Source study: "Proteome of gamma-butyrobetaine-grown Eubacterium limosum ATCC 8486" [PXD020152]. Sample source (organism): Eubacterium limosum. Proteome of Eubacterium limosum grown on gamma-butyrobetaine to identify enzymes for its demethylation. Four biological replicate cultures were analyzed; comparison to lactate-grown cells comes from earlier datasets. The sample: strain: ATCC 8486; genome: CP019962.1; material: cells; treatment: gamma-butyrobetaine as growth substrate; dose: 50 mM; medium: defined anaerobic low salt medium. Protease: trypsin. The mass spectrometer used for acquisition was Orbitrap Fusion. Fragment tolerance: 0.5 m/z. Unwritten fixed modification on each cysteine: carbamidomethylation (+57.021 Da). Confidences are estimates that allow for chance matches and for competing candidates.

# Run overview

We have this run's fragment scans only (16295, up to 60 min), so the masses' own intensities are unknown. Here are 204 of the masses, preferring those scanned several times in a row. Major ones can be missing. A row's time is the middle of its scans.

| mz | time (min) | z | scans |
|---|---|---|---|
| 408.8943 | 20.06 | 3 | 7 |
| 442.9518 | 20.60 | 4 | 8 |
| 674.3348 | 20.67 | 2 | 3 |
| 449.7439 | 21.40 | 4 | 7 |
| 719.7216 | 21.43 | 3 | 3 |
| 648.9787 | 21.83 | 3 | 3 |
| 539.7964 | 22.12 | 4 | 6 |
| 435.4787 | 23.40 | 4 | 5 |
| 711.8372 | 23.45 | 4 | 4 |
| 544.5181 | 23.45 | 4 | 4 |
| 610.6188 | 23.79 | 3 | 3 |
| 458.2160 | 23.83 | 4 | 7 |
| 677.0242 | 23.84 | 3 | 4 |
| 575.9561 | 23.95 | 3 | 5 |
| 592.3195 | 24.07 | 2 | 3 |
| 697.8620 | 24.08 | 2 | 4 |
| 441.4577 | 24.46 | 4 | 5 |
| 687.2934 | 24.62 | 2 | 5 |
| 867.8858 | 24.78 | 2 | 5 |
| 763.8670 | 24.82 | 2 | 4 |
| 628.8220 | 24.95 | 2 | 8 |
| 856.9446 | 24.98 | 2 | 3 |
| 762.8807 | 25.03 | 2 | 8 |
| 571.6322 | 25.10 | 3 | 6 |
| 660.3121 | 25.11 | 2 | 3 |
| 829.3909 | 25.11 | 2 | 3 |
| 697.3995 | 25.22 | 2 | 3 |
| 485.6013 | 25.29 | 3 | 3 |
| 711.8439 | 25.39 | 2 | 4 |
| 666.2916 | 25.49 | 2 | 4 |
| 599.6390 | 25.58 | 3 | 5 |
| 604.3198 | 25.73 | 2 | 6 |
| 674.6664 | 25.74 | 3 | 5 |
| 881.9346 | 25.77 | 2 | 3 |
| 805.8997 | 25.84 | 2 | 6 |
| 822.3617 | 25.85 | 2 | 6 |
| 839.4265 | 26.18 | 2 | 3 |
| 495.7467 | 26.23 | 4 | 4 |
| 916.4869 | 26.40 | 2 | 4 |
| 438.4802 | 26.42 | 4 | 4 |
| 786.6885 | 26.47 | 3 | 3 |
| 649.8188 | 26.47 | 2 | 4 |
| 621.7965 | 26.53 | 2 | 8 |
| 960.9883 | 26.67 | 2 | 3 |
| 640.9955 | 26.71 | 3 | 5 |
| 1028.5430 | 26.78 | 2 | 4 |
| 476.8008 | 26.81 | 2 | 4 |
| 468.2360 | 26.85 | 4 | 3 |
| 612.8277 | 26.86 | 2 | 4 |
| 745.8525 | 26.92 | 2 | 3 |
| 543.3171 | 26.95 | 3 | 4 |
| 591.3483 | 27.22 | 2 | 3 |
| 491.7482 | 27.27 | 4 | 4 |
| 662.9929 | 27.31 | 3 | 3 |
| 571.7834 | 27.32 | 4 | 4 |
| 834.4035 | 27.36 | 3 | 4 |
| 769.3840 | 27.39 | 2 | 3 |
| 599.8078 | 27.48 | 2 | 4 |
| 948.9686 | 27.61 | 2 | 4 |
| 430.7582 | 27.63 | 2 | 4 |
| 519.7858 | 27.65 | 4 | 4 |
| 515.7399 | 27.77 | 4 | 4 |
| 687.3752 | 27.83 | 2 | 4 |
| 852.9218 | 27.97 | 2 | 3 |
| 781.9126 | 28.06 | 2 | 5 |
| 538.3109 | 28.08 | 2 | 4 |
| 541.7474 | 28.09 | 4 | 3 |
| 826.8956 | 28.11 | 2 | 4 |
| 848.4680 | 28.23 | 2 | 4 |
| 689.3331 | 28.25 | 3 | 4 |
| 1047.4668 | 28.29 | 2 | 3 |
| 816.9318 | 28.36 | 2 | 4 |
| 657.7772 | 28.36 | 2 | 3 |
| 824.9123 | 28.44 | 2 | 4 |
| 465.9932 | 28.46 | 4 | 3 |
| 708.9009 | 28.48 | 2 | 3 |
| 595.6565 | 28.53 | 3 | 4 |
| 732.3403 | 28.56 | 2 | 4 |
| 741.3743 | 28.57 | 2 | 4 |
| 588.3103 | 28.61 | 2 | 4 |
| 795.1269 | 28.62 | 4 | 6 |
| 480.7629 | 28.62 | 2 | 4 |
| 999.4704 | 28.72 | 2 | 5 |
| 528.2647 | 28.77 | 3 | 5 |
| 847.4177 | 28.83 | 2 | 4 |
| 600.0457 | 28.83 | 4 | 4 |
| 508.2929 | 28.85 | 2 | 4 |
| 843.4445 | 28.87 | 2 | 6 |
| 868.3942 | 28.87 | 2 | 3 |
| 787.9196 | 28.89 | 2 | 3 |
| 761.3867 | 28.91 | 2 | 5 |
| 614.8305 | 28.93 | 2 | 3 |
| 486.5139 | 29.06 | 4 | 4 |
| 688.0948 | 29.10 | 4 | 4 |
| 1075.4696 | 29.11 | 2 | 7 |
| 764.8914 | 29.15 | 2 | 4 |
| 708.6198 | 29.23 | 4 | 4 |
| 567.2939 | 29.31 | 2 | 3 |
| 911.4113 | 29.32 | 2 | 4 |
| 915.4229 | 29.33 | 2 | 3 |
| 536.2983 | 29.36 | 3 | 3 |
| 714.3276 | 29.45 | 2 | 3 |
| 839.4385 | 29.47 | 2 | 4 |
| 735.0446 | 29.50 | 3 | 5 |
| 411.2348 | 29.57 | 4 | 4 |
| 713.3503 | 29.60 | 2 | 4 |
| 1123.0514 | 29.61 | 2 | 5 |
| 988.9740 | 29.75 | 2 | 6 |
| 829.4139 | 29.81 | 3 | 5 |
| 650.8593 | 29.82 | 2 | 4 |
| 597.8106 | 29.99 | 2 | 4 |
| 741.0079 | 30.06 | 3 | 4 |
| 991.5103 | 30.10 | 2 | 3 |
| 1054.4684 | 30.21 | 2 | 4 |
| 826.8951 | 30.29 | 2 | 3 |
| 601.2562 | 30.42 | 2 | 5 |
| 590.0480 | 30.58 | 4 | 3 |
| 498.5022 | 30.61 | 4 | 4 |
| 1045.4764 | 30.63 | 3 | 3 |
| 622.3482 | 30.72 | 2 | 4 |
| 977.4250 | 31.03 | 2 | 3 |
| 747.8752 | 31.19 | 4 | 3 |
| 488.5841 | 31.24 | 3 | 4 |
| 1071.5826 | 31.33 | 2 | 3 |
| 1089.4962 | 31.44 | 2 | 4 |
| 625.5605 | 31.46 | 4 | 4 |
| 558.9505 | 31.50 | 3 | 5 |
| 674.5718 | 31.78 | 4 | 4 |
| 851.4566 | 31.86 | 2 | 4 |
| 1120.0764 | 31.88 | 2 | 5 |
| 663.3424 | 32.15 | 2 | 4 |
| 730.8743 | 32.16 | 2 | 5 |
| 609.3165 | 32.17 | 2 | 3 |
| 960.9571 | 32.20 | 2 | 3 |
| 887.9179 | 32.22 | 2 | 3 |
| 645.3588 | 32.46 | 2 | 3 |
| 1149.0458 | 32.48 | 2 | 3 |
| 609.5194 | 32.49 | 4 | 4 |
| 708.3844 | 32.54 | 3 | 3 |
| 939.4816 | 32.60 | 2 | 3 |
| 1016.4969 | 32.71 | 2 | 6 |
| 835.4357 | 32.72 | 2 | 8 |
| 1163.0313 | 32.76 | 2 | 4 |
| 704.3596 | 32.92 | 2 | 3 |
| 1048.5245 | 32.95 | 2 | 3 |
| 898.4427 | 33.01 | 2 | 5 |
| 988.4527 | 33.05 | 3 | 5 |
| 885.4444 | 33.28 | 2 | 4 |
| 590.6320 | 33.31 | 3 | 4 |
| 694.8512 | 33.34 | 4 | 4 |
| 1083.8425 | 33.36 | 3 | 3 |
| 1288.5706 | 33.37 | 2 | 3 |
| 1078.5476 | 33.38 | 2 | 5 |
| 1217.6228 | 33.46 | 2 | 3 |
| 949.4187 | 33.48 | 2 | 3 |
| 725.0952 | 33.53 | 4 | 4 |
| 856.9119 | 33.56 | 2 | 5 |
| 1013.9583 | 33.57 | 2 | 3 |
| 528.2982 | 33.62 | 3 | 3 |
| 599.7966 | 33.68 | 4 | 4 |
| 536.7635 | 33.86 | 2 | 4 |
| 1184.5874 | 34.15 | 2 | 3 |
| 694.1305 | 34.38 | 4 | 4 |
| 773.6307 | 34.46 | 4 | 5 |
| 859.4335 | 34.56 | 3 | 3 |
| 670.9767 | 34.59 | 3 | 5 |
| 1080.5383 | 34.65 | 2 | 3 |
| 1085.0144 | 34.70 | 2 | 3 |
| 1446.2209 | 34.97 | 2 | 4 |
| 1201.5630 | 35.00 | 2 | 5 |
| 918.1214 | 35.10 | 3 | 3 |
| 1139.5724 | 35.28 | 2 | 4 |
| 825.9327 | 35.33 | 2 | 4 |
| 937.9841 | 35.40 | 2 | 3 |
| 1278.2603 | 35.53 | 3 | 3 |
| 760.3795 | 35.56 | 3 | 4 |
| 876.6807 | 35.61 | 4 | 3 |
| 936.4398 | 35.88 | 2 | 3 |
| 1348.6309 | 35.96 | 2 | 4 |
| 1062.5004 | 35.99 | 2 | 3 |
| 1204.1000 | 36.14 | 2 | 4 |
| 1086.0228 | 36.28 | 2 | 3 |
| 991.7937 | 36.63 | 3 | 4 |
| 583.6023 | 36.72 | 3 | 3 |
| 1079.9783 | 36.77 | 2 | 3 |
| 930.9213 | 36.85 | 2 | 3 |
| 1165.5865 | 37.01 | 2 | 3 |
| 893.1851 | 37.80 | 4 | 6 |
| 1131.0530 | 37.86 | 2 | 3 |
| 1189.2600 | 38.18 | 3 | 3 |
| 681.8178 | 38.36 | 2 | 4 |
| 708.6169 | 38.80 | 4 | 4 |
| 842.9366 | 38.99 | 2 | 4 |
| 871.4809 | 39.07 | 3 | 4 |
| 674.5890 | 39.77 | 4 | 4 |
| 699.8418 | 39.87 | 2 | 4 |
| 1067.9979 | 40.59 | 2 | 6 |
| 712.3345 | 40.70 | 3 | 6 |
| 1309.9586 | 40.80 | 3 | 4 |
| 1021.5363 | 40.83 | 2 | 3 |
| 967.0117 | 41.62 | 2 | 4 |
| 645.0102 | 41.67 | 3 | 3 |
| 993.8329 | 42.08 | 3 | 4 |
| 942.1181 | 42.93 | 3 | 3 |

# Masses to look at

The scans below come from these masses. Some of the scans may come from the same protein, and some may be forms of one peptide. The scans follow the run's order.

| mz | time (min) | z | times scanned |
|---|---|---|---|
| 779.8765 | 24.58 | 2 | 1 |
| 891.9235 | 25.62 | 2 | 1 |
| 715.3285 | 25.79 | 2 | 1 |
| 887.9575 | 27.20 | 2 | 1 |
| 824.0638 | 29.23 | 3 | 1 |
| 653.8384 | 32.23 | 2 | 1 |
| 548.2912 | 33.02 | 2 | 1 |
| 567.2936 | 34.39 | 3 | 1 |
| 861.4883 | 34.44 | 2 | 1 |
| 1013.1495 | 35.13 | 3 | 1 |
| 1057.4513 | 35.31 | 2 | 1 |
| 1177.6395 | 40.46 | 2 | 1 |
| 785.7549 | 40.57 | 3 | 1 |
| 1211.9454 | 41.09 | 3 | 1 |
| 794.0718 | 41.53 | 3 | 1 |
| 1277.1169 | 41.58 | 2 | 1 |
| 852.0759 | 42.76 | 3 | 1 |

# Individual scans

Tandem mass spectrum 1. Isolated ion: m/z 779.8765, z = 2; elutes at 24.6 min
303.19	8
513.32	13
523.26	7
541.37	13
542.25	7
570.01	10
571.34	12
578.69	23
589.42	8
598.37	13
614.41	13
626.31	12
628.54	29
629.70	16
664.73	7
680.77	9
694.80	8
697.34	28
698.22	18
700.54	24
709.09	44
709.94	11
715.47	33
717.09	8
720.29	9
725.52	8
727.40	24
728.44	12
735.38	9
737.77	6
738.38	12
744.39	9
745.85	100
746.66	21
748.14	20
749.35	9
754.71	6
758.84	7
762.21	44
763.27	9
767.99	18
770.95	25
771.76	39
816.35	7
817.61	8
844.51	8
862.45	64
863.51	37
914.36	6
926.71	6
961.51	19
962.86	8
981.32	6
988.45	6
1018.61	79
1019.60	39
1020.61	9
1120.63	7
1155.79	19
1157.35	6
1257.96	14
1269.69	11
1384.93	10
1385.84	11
Interpreted peaks: 303.19 [b3], 513.32 [a5], 523.26 [b5-H2O], 541.37 [b5], 571.34 [y5], 578.69 [y11^2 or b12^2], 598.37 [b6], 628.54 [y6], 629.70 [y6 M+1], 697.34 [b7], 709.09 [y13^2], 715.47 [y7], 744.39 [y14^2], 770.95 [precursor-H2O^2], 771.76 [precursor-NH3^2], 816.35 [a8], 844.51 [b8], 862.45 [y8], 863.51 [y8 M+1], 914.36 [b9-NH3], 961.51 [y9], 988.45 [b10], 1018.61 [y10], 1019.60 [y10 M+1], 1155.79 [y11], 1269.69 [b13], 1384.93 [b14]
Peptide matches:
1) AACTHGVFSGPAIDR, 99%

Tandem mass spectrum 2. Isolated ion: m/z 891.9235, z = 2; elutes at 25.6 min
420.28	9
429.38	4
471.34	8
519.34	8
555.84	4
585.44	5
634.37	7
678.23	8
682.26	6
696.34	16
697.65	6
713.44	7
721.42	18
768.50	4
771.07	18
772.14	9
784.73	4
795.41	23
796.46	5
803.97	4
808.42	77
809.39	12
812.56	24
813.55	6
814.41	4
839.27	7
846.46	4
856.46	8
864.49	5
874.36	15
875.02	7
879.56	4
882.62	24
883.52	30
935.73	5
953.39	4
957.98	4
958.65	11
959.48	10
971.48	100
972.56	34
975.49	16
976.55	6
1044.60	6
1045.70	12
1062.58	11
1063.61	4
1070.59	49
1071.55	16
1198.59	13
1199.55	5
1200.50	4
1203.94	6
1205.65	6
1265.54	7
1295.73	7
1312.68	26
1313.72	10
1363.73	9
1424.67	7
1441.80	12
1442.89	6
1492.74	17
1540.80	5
Interpreted peaks: 420.28 [y4], 471.34 [b4], 519.34 [y5], 585.44 [b5], 634.37 [y6], 696.34 [b6-NH3], 713.44 [b6], 721.42 [y7], 771.07 [y14^2], 795.41 [b7-NH3], 796.46 [b7-NH3 M+1], 808.42 [y8], 809.39 [y8 M+1], 812.56 [b7], 813.55 [b7 M+1], 953.39 [y9-H2O], 971.48 [y9], 972.56 [y9 M+1], 975.49 [b8], 976.55 [b8 M+1], 1044.60 [b9-H2O], 1062.58 [b9], 1063.61 [b9 M+1], 1070.59 [y10], 1071.55 [y10 M+1], 1198.59 [y11], 1199.55 [y11 M+1], 1295.73 [y12-NH3], 1312.68 [y12], 1313.72 [y12 M+1], 1363.73 [b12], 1424.67 [y13-NH3], 1441.80 [y13], 1442.89 [y13 M+1], 1492.74 [b13], 1540.80 [y14]
Peptide matches:
1) LEVENQVYSSDVESGK, 99%

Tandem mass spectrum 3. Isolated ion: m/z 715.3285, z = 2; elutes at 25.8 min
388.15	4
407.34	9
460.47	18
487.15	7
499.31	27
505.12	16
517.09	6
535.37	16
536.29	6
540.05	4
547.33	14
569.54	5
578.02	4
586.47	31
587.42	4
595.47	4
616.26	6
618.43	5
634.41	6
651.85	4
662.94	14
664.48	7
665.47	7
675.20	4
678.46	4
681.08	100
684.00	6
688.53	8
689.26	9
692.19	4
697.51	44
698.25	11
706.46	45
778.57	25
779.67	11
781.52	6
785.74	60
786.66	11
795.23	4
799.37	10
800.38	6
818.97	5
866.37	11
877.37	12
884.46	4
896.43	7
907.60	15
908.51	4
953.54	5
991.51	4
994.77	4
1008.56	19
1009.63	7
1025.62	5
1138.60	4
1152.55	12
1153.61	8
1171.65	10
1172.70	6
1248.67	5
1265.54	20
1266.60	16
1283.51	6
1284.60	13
Interpreted peaks: 407.34 [y3], 505.12 [y8^2 or b4-H2O], 535.37 [y4], 536.29 [y4 M+1], 586.47 [y9^2], 634.41 [b5-H2O], 664.48 [y5], 706.46 [precursor-H2O^2], 778.57 [y6], 779.67 [y6 M+1], 877.37 [b7-H2O], 907.60 [y7], 908.51 [y7 M+1], 991.51 [y8-NH3], 1008.56 [y8], 1009.63 [y8 M+1], 1152.55 [b9-H2O], 1171.65 [y9], 1172.70 [y9 M+1], 1265.54 [b10-H2O]
Peptide matches:
1) EEYTENEQFIK, 99%

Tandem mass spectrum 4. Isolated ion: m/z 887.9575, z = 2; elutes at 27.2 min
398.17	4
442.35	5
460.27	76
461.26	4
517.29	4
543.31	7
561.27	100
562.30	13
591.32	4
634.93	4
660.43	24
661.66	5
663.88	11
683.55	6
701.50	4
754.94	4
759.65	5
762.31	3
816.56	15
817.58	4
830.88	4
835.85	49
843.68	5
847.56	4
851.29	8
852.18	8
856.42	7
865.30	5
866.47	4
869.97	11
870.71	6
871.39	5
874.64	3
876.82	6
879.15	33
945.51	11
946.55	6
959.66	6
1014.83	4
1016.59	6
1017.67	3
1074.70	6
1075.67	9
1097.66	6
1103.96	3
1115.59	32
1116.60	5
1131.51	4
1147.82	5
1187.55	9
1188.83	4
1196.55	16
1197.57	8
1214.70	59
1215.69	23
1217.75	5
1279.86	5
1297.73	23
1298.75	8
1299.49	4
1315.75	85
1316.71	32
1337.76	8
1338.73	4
Interpreted peaks: 442.35 [y4-H2O], 460.27 [y4], 461.26 [y4 M+1], 517.29 [b6], 543.31 [y5-H2O], 561.27 [y5], 562.30 [y5 M+1], 660.43 [y6], 701.50 [b8], 816.56 [y8], 817.58 [y8 M+1], 879.15 [precursor-H2O^2], 945.51 [y9], 946.55 [y9 M+1], 1016.59 [b11], 1017.67 [b11 M+1], 1074.70 [y10], 1097.66 [b12-H2O], 1115.59 [b12], 1116.60 [b12 M+1], 1187.55 [y11], 1196.55 [b13-H2O], 1197.57 [b13-H2O M+1], 1214.70 [b13], 1215.69 [b13 M+1], 1297.73 [b14-H2O], 1298.75 [b14-H2O M+1], 1315.75 [b14], 1316.71 [b14 M+1]
Peptide matches:
1) AVTASSALEEGVVTPDTK, 99%

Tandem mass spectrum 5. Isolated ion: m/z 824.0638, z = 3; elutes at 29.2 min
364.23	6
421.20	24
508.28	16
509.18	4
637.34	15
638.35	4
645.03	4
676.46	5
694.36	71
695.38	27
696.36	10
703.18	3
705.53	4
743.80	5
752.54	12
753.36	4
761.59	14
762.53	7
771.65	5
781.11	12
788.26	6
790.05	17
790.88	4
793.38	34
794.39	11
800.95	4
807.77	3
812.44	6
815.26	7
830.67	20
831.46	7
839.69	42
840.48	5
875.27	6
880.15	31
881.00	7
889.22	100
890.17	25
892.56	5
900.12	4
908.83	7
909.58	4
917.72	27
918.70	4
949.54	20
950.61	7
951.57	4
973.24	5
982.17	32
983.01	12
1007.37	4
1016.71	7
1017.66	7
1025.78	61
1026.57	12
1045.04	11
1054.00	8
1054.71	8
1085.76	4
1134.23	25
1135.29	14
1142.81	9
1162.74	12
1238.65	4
Interpreted peaks: 364.23 [y3], 421.20 [y4], 508.28 [y5], 509.18 [y5 M+1], 637.34 [y6], 638.35 [y6 M+1], 694.36 [y7], 695.38 [y7 M+1], 752.54 [b15-H2O^2], 761.59 [b15^2], 781.11 [b16-H2O^2], 790.05 [b16^2], 793.38 [y8], 794.39 [y8 M+1], 830.67 [b17-H2O^2], 839.69 [b17^2], 880.15 [b18-H2O^2], 889.22 [b18^2], 892.56 [y9], 917.72 [b19^2], 949.54 [y10], 950.61 [y10 M+1], 982.17 [b20^2], 1025.78 [b21^2], 1045.04 [b22-H2O^2], 1054.00 [b22^2], 1134.23 [b23^2], 1142.81 [y23^2], 1162.74 [b24^2]
Peptide matches:
1) SVDGVSFSVDKGETLGVVGESGCGK, 99%

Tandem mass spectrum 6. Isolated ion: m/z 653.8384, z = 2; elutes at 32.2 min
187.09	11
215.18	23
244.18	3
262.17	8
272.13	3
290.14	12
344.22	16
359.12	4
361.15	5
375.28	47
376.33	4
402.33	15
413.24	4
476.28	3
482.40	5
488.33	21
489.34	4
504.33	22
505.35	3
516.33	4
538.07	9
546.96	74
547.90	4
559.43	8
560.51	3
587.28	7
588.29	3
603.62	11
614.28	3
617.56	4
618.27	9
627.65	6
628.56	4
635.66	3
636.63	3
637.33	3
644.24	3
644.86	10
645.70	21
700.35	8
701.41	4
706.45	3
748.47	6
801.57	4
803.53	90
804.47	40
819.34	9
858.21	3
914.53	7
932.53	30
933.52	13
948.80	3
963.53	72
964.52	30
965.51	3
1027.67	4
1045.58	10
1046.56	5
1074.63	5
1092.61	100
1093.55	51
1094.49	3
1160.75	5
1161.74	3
Interpreted peaks: 187.09 [a2], 215.18 [b2], 244.18 [y2-H2O], 262.17 [y2], 344.22 [b3], 375.28 [y3], 376.33 [y3 M+1], 402.33 [y7^2], 476.28 [a4], 482.40 [y8^2], 488.33 [y4], 489.34 [y4 M+1], 504.33 [b4], 505.35 [b4 M+1], 546.96 [y9^2], 559.43 [y5], 560.51 [y5 M+1], 603.62 [y10^2], 644.86 [precursor-H2O^2], 645.70 [precursor-NH3^2], 706.45 [y6], 748.47 [b6], 803.53 [y7], 804.47 [y7 M+1], 819.34 [b7], 914.53 [b8-H2O], 932.53 [b8], 933.52 [b8 M+1], 963.53 [y8], 964.52 [y8 M+1], 1027.67 [b9-H2O], 1045.58 [b9], 1046.56 [b9 M+1], 1074.63 [y9-H2O], 1092.61 [y9], 1093.55 [y9 M+1], 1160.75 [b10], 1161.74 [b10 M+1]
Peptide matches:
1) TLECPFAIIDK, 99%

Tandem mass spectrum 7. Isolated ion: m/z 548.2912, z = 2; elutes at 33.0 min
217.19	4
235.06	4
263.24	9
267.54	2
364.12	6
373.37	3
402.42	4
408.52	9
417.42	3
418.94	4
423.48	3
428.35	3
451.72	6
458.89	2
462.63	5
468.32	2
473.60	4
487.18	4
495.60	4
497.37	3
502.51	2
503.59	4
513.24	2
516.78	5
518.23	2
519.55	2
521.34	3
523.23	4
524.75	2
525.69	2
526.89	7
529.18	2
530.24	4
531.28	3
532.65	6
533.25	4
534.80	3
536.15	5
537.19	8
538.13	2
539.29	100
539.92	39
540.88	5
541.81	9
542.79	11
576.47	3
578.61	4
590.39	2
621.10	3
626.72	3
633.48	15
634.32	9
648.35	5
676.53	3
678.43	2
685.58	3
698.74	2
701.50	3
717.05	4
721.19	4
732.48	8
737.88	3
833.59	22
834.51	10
Interpreted peaks: 263.24 [b2], 373.37 [y3], 408.52 [y7-H2O^2], 539.29 [precursor-H2O^2], 633.48 [y5], 732.48 [y6], 833.59 [y7], 834.51 [y7 M+1]
Peptide matches:
1) FDTVMEILK, 95%

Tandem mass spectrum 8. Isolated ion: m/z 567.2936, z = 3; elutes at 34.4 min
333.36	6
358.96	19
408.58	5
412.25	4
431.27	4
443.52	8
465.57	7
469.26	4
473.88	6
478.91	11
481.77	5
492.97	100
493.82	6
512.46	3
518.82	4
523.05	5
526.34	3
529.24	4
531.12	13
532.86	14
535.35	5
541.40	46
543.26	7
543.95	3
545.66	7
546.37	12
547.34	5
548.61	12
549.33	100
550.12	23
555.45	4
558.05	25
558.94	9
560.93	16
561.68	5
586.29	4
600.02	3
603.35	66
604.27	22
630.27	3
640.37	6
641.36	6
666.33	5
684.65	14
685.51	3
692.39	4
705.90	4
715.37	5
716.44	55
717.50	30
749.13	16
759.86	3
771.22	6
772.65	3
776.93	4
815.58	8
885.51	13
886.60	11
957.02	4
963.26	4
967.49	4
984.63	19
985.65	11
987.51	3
Interpreted peaks: 333.36 [y3], 358.96 [y7^2], 412.25 [b4], 492.97 [b9^2], 531.12 [y10^2], 541.40 [b5], 546.37 [y5], 547.34 [y5 M+1], 549.33 [b10^2], 603.35 [y6], 604.27 [y6 M+1], 640.37 [b6], 684.65 [b13^2], 716.44 [y7], 717.50 [y7 M+1], 749.13 [b14^2], 815.58 [y8], 885.51 [b8], 984.63 [b9], 985.65 [b9 M+1]
Peptide matches:
1) PNVTEVMNVIGNVEGK, 99%

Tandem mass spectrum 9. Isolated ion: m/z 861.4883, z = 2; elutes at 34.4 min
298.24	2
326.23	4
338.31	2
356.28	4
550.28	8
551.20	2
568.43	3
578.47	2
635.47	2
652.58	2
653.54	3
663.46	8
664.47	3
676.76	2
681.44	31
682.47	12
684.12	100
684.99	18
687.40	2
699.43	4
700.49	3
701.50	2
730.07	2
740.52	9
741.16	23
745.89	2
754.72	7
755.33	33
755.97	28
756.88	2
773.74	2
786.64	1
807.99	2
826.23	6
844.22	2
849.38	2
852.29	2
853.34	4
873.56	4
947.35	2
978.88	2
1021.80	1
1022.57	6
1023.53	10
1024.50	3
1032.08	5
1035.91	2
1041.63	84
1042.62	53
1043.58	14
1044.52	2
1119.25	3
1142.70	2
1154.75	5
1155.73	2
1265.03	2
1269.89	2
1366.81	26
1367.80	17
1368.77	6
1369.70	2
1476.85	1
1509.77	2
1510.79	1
Interpreted peaks: 356.28 [b3], 550.28 [b5-H2O], 551.20 [b5-H2O M+1], 568.43 [b5], 635.47 [y12^2], 653.54 [a6], 663.46 [b6-H2O], 664.47 [b6-H2O M+1], 681.44 [b6], 682.47 [b6 M+1], 684.12 [y13^2], 687.40 [y6], 740.52 [y14^2], 873.56 [y8], 1041.63 [y10], 1042.62 [y10 M+1], 1154.75 [y11], 1155.73 [y11 M+1], 1269.89 [y12], 1366.81 [y13], 1367.80 [y13 M+1], 1476.85 [b14]
Peptide matches:
1) EILPDIPASVNDIVVK, 99%

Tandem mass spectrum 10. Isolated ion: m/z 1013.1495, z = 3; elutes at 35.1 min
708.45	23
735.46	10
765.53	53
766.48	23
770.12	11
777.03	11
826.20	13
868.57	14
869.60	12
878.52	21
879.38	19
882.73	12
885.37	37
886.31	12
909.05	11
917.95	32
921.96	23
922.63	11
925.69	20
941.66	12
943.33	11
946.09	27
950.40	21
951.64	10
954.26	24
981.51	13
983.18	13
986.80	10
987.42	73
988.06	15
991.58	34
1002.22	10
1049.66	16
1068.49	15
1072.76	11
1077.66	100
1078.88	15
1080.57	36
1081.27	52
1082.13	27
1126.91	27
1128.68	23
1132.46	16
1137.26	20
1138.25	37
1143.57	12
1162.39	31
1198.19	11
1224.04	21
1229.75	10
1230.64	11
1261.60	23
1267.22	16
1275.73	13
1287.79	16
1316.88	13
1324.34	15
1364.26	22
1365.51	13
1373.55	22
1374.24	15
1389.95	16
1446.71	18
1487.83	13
Interpreted peaks: 708.45 [y6], 765.53 [y7], 766.48 [y7 M+1], 826.20 [y15^2], 878.52 [y8], 885.37 [b9], 886.31 [b9 M+1], 991.58 [y9], 1080.57 [b22^2], 1137.26 [b23^2], 1162.39 [y23^2], 1287.79 [b26^2]
Peptide matches:
1) IMVDANAAVGDN[Deamidated]GSAVSDETQIIGDEGLFK, 35%
2) IMVDAN[Deamidated]AAVGDNGSAVSDETQIIGDEGLFK, 20%
3) IMVDANAAVGDNGSAVSDETQ[Deamidated]IIGDEGLFK, 5%
4) something else, 40%
These differ only in where the modification sits.

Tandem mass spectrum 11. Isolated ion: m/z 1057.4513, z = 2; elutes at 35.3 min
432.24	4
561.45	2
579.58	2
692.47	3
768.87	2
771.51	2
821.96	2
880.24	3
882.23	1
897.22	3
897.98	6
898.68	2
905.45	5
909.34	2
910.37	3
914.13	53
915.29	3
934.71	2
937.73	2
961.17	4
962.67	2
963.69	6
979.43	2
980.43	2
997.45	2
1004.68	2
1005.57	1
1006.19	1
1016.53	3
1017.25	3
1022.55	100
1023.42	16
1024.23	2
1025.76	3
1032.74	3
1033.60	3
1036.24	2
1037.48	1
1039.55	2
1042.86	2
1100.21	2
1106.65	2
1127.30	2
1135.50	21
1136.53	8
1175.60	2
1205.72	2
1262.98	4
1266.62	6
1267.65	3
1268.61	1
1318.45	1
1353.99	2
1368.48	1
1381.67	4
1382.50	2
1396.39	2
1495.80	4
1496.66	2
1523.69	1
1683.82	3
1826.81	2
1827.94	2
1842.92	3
Interpreted peaks: 432.24 [y3], 561.45 [y4-H2O], 692.47 [y5], 914.13 [y15^2], 962.67 [b9-NH3], 963.69 [y16^2], 979.43 [b9], 1135.50 [y9], 1136.53 [y9 M+1], 1266.62 [y10], 1267.65 [y10 M+1], 1381.67 [y11], 1382.50 [y11 M+1], 1495.80 [y12], 1496.66 [y12 M+1], 1842.92 [b16]
Peptide matches:
1) GMVPSFNDMPEGCLFCPR, 99%

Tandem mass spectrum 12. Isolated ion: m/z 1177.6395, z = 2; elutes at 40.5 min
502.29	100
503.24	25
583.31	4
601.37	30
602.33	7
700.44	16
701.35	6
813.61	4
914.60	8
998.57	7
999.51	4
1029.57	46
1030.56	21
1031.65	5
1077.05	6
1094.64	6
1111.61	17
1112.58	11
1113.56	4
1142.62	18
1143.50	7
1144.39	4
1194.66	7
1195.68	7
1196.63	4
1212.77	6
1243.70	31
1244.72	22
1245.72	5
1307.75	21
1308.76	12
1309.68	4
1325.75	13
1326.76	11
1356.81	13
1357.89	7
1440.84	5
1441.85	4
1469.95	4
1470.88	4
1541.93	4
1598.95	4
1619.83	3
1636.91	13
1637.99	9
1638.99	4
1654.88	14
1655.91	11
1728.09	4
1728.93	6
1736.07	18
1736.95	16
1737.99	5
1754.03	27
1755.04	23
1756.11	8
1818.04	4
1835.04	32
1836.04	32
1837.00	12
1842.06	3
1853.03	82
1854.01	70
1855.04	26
Interpreted peaks: 502.29 [y4], 503.24 [y4 M+1], 583.31 [y5-H2O], 601.37 [y5], 602.33 [y5 M+1], 700.44 [y6], 701.35 [y6 M+1], 813.61 [y7], 914.60 [y8], 998.57 [b9], 999.51 [b9 M+1], 1029.57 [y9], 1030.56 [y9 M+1], 1094.64 [b10-NH3], 1111.61 [b10], 1112.58 [b10 M+1], 1142.62 [y10], 1143.50 [y10 M+1], 1194.66 [b11-H2O], 1212.77 [b11], 1243.70 [y11], 1244.72 [y11 M+1], 1307.75 [b12-H2O], 1325.75 [b12], 1326.76 [b12 M+1], 1356.81 [y12], 1357.89 [y12 M+1], 1440.84 [b13], 1441.85 [b13 M+1], 1469.95 [y13], 1470.88 [y13 M+1], 1541.93 [b14], 1598.95 [y14], 1636.91 [b15-H2O], 1637.99 [b15-H2O M+1], 1654.88 [b15], 1655.91 [b15 M+1], 1728.09 [y15], 1736.07 [b16-H2O], 1754.03 [b16], 1755.04 [b16 M+1], 1835.04 [b17-H2O], 1836.04 [b17-H2O M+1], 1853.03 [b17], 1854.01 [b17 M+1]
Peptide matches:
1) IQNSAIEELITLDTLVVPEEK, 99%

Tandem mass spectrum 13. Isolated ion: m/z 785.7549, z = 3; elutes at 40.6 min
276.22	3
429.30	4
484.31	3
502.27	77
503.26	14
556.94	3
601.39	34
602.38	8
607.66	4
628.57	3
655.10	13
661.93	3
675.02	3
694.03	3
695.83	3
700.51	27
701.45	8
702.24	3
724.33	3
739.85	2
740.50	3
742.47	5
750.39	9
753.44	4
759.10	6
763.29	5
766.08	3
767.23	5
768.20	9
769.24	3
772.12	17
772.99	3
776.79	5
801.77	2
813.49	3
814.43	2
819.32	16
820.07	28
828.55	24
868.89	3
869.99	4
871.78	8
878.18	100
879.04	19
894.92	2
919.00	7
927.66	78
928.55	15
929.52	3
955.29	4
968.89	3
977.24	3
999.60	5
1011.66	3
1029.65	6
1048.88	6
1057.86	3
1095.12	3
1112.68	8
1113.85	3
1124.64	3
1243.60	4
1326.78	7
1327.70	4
Relative to scan 12, this peptide measures about 0.98 Da heavier. Shared peaks include that scan's y4, y5, y6, y7 and y9.
Interpreted peaks: 276.22 [y2], 484.31 [y4-H2O], 502.27 [y4], 503.26 [y4 M+1], 556.94 [b10^2], 601.39 [y5], 602.38 [y5 M+1], 655.10 [b12-H2O^2], 700.51 [y6], 701.45 [y6 M+1], 740.50 [b7-NH3], 772.12 [b14^2], 813.49 [y7], 828.55 [b15^2], 878.18 [b16^2], 927.66 [b17^2], 999.60 [b9], 1011.66 [y9-H2O], 1029.65 [y9], 1057.86 [y19^2], 1112.68 [b10], 1113.85 [b10 M+1], 1326.78 [b12], 1327.70 [b12 M+1]
Peptide matches:
1) IQN[Deamidated]SAIEELITLDTLVVPEEK, 75%
2) IQ[Deamidated]NSAIEELITLDTLVVPEEK, 20%
These differ only in where the modification sits.

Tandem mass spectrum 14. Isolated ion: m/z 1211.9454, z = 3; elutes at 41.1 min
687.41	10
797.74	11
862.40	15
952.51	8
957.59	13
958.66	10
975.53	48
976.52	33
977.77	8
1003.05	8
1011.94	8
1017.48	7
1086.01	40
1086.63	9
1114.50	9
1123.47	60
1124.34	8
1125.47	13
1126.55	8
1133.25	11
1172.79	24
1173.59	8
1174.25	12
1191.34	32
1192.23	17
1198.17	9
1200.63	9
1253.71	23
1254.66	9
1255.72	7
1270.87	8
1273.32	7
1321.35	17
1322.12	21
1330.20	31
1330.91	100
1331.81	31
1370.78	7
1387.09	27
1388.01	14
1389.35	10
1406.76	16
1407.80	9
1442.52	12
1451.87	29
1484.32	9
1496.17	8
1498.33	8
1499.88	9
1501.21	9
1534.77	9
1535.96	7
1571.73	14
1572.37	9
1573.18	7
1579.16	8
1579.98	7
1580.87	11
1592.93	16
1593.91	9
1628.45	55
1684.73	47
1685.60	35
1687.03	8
Interpreted peaks: 862.40 [b8], 957.59 [b9-H2O], 958.66 [b9-H2O M+1], 975.53 [b9], 976.52 [b9 M+1], 1125.47 [y10 or b22-H2O^2], 1191.34 [b23^2], 1253.71 [y11], 1254.66 [y11 M+1], 1321.35 [y25-H2O^2], 1330.20 [y25^2], 1370.78 [b13], 1387.09 [y26^2], 1499.88 [b14], 1501.21 [y28^2], 1571.73 [b30^2], 1592.93 [y14], 1593.91 [y14 M+1], 1684.73 [b32^2]
Peptide matches:
1) FTGQEAVELPGQIELSGGDLPEIKPGDSFEILFT, 90%

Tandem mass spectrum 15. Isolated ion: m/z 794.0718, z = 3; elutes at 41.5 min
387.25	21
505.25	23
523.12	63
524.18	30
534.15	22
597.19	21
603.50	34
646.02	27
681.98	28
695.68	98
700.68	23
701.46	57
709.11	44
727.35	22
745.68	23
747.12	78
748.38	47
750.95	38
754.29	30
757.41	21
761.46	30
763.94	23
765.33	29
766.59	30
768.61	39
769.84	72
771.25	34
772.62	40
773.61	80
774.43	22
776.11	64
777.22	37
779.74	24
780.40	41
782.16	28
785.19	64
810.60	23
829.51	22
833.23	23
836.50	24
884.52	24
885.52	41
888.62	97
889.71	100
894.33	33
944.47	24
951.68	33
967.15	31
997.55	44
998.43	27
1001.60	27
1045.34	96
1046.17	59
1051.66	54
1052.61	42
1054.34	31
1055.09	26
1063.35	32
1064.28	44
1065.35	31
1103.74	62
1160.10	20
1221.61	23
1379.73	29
Interpreted peaks: nothing assigned
Peptide matches: no reliable match

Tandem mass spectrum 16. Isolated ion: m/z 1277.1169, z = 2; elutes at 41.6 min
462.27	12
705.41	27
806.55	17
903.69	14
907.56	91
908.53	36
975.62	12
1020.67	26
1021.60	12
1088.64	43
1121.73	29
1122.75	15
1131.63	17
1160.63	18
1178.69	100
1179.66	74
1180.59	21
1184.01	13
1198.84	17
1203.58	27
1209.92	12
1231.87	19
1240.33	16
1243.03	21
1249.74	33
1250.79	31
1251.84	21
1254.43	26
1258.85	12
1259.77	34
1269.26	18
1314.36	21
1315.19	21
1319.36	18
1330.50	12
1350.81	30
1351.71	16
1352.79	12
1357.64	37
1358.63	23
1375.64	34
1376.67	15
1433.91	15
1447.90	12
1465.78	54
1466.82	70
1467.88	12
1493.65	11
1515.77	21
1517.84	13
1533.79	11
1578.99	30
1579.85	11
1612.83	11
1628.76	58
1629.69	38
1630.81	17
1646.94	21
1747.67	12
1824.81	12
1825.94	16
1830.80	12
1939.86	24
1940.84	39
Interpreted peaks: 462.27 [y4], 705.41 [y7], 806.55 [y8], 907.56 [y9], 908.53 [y9 M+1], 975.62 [b8], 1020.67 [y10], 1021.60 [y10 M+1], 1088.64 [b9], 1121.73 [y11], 1122.75 [y11 M+1], 1178.69 [y12], 1179.66 [y12 M+1], 1203.58 [b10], 1249.74 [y13], 1250.79 [y13 M+1], 1350.81 [y14], 1351.71 [y14 M+1], 1357.64 [b12-H2O], 1358.63 [b12-H2O M+1], 1375.64 [b12], 1376.67 [b12 M+1], 1465.78 [y15], 1515.77 [b14-H2O], 1533.79 [b14], 1578.99 [y16], 1579.85 [y16 M+1], 1628.76 [b15-H2O], 1629.69 [b15-H2O M+1], 1646.94 [b15], 1824.81 [y18], 1825.94 [y18 M+1], 1939.86 [y19]
Peptide matches:
1) NCILIDDMIDTAGTITTGADALMK, 99%

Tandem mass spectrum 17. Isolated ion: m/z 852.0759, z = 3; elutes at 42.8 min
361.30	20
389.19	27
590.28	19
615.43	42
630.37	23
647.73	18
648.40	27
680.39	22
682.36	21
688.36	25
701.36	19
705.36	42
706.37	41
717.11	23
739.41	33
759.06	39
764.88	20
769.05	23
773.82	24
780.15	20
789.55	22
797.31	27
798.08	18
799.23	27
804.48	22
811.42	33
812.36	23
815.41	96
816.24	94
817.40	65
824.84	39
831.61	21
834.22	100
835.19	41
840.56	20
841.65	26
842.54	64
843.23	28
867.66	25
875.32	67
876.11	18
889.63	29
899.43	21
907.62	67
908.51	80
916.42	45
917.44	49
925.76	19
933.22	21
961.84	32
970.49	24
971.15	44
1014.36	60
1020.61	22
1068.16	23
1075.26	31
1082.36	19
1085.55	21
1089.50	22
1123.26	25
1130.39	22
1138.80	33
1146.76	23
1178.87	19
Against scan 16, the neutral mass is about 0.99 Da heavier. Recurring here: scan 16's y7, y9, y10 and y12.
Interpreted peaks: 361.30 [a3], 389.19 [b3], 590.28 [y12^2], 615.43 [b5], 630.37 [y6-H2O], 648.40 [y6], 705.36 [y7], 759.06 [b14-H2O^2], 824.84 [b15^2], 875.32 [b16^2], 889.63 [y9-H2O], 907.62 [y9], 925.76 [b17^2], 970.49 [y19^2], 1020.61 [y10], 1089.50 [b9], 1178.87 [y12]
Peptide matches:
1) N[Deamidated]CILIDDMIDTAGTITTGADALMK, 85%
2) something else, 15%

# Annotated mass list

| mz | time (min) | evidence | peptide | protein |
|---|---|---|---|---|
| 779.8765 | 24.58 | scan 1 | AACTHGVFSGPAIDR | prs |
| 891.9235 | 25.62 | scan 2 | LEVENQVYSSDVESGK | non-specific serine/threonine protein kinase (A0AAC9W348) |
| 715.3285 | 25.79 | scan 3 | EEYTENEQFIK | non-specific serine/threonine protein kinase (A0AAC9W348) |
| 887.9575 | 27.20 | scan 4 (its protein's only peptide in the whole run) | AVTASSALEEGVVTPDTK | Stage V sporulation protein E (A0AAC9QWW0) (rests on one peptide) |
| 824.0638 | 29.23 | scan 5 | SVDGVSFSVDKGETLGVVGESGCGK | ABC transporter ATP-binding protein (A0AAC9QVK7) |
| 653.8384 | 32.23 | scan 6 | TLECPFAIIDK | prs |
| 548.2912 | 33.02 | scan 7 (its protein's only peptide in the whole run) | FDTVMEILK | FtsQ-type POTRA domain-containing protein (A0ABT5UPM6) (rests on one peptide) |
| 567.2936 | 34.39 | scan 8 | PNVTEVMNVIGNVEGK | prs |
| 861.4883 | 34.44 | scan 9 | EILPDIPASVNDIVVK | non-specific serine/threonine protein kinase (A0AAC9W348) |
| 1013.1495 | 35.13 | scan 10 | IMVDANAAVGDN[Deamidated]GSAVSDETQIIGDEGLFK (only a guess) | non-specific serine/threonine protein kinase (A0AAC9W348), if the peptide is right |
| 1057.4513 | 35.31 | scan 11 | GMVPSFNDMPEGCLFCPR | ABC transporter ATP-binding protein (A0AAC9QVK7) |
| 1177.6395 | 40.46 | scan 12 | IQNSAIEELITLDTLVVPEEK | prs |
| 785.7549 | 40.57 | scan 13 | IQN[Deamidated]SAIEELITLDTLVVPEEK (site uncertain) | prs |
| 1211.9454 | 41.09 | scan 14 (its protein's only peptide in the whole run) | FTGQEAVELPGQIELSGGDLPEIKPGDSFEILFT | PTS sorbitol transporter subunit IIA (A0AAC9QXH2) (rests on one peptide) |
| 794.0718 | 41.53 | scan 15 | not assigned | - |
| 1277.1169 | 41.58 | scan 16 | NCILIDDMIDTAGTITTGADALMK | prs |
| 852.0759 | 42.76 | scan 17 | N[Deamidated]CILIDDMIDTAGTITTGADALMK | prs |

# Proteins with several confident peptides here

- Scans 1, 6, 8, 12, 13, 16 and 17: 5 peptides of Ribose-phosphate pyrophosphokinase (prs, A0AAC9QT26). These scans cover residues 186-196, 201-240 and 248-283 of its 319 residues.
- Scans 2, 3 and 9: 3 peptides of non-specific serine/threonine protein kinase (B2M23_10050, A0AAC9W348). These scans cover residues 43-53, 231-246 and 382-397 of its 586 residues. Scan 10 may belong here too.
- Scans 5 and 11: 2 peptides of ABC transporter ATP-binding protein (B2M23_13690, A0AAC9QVK7). These scans cover residues 22-46 and 272-289 of its 325 residues.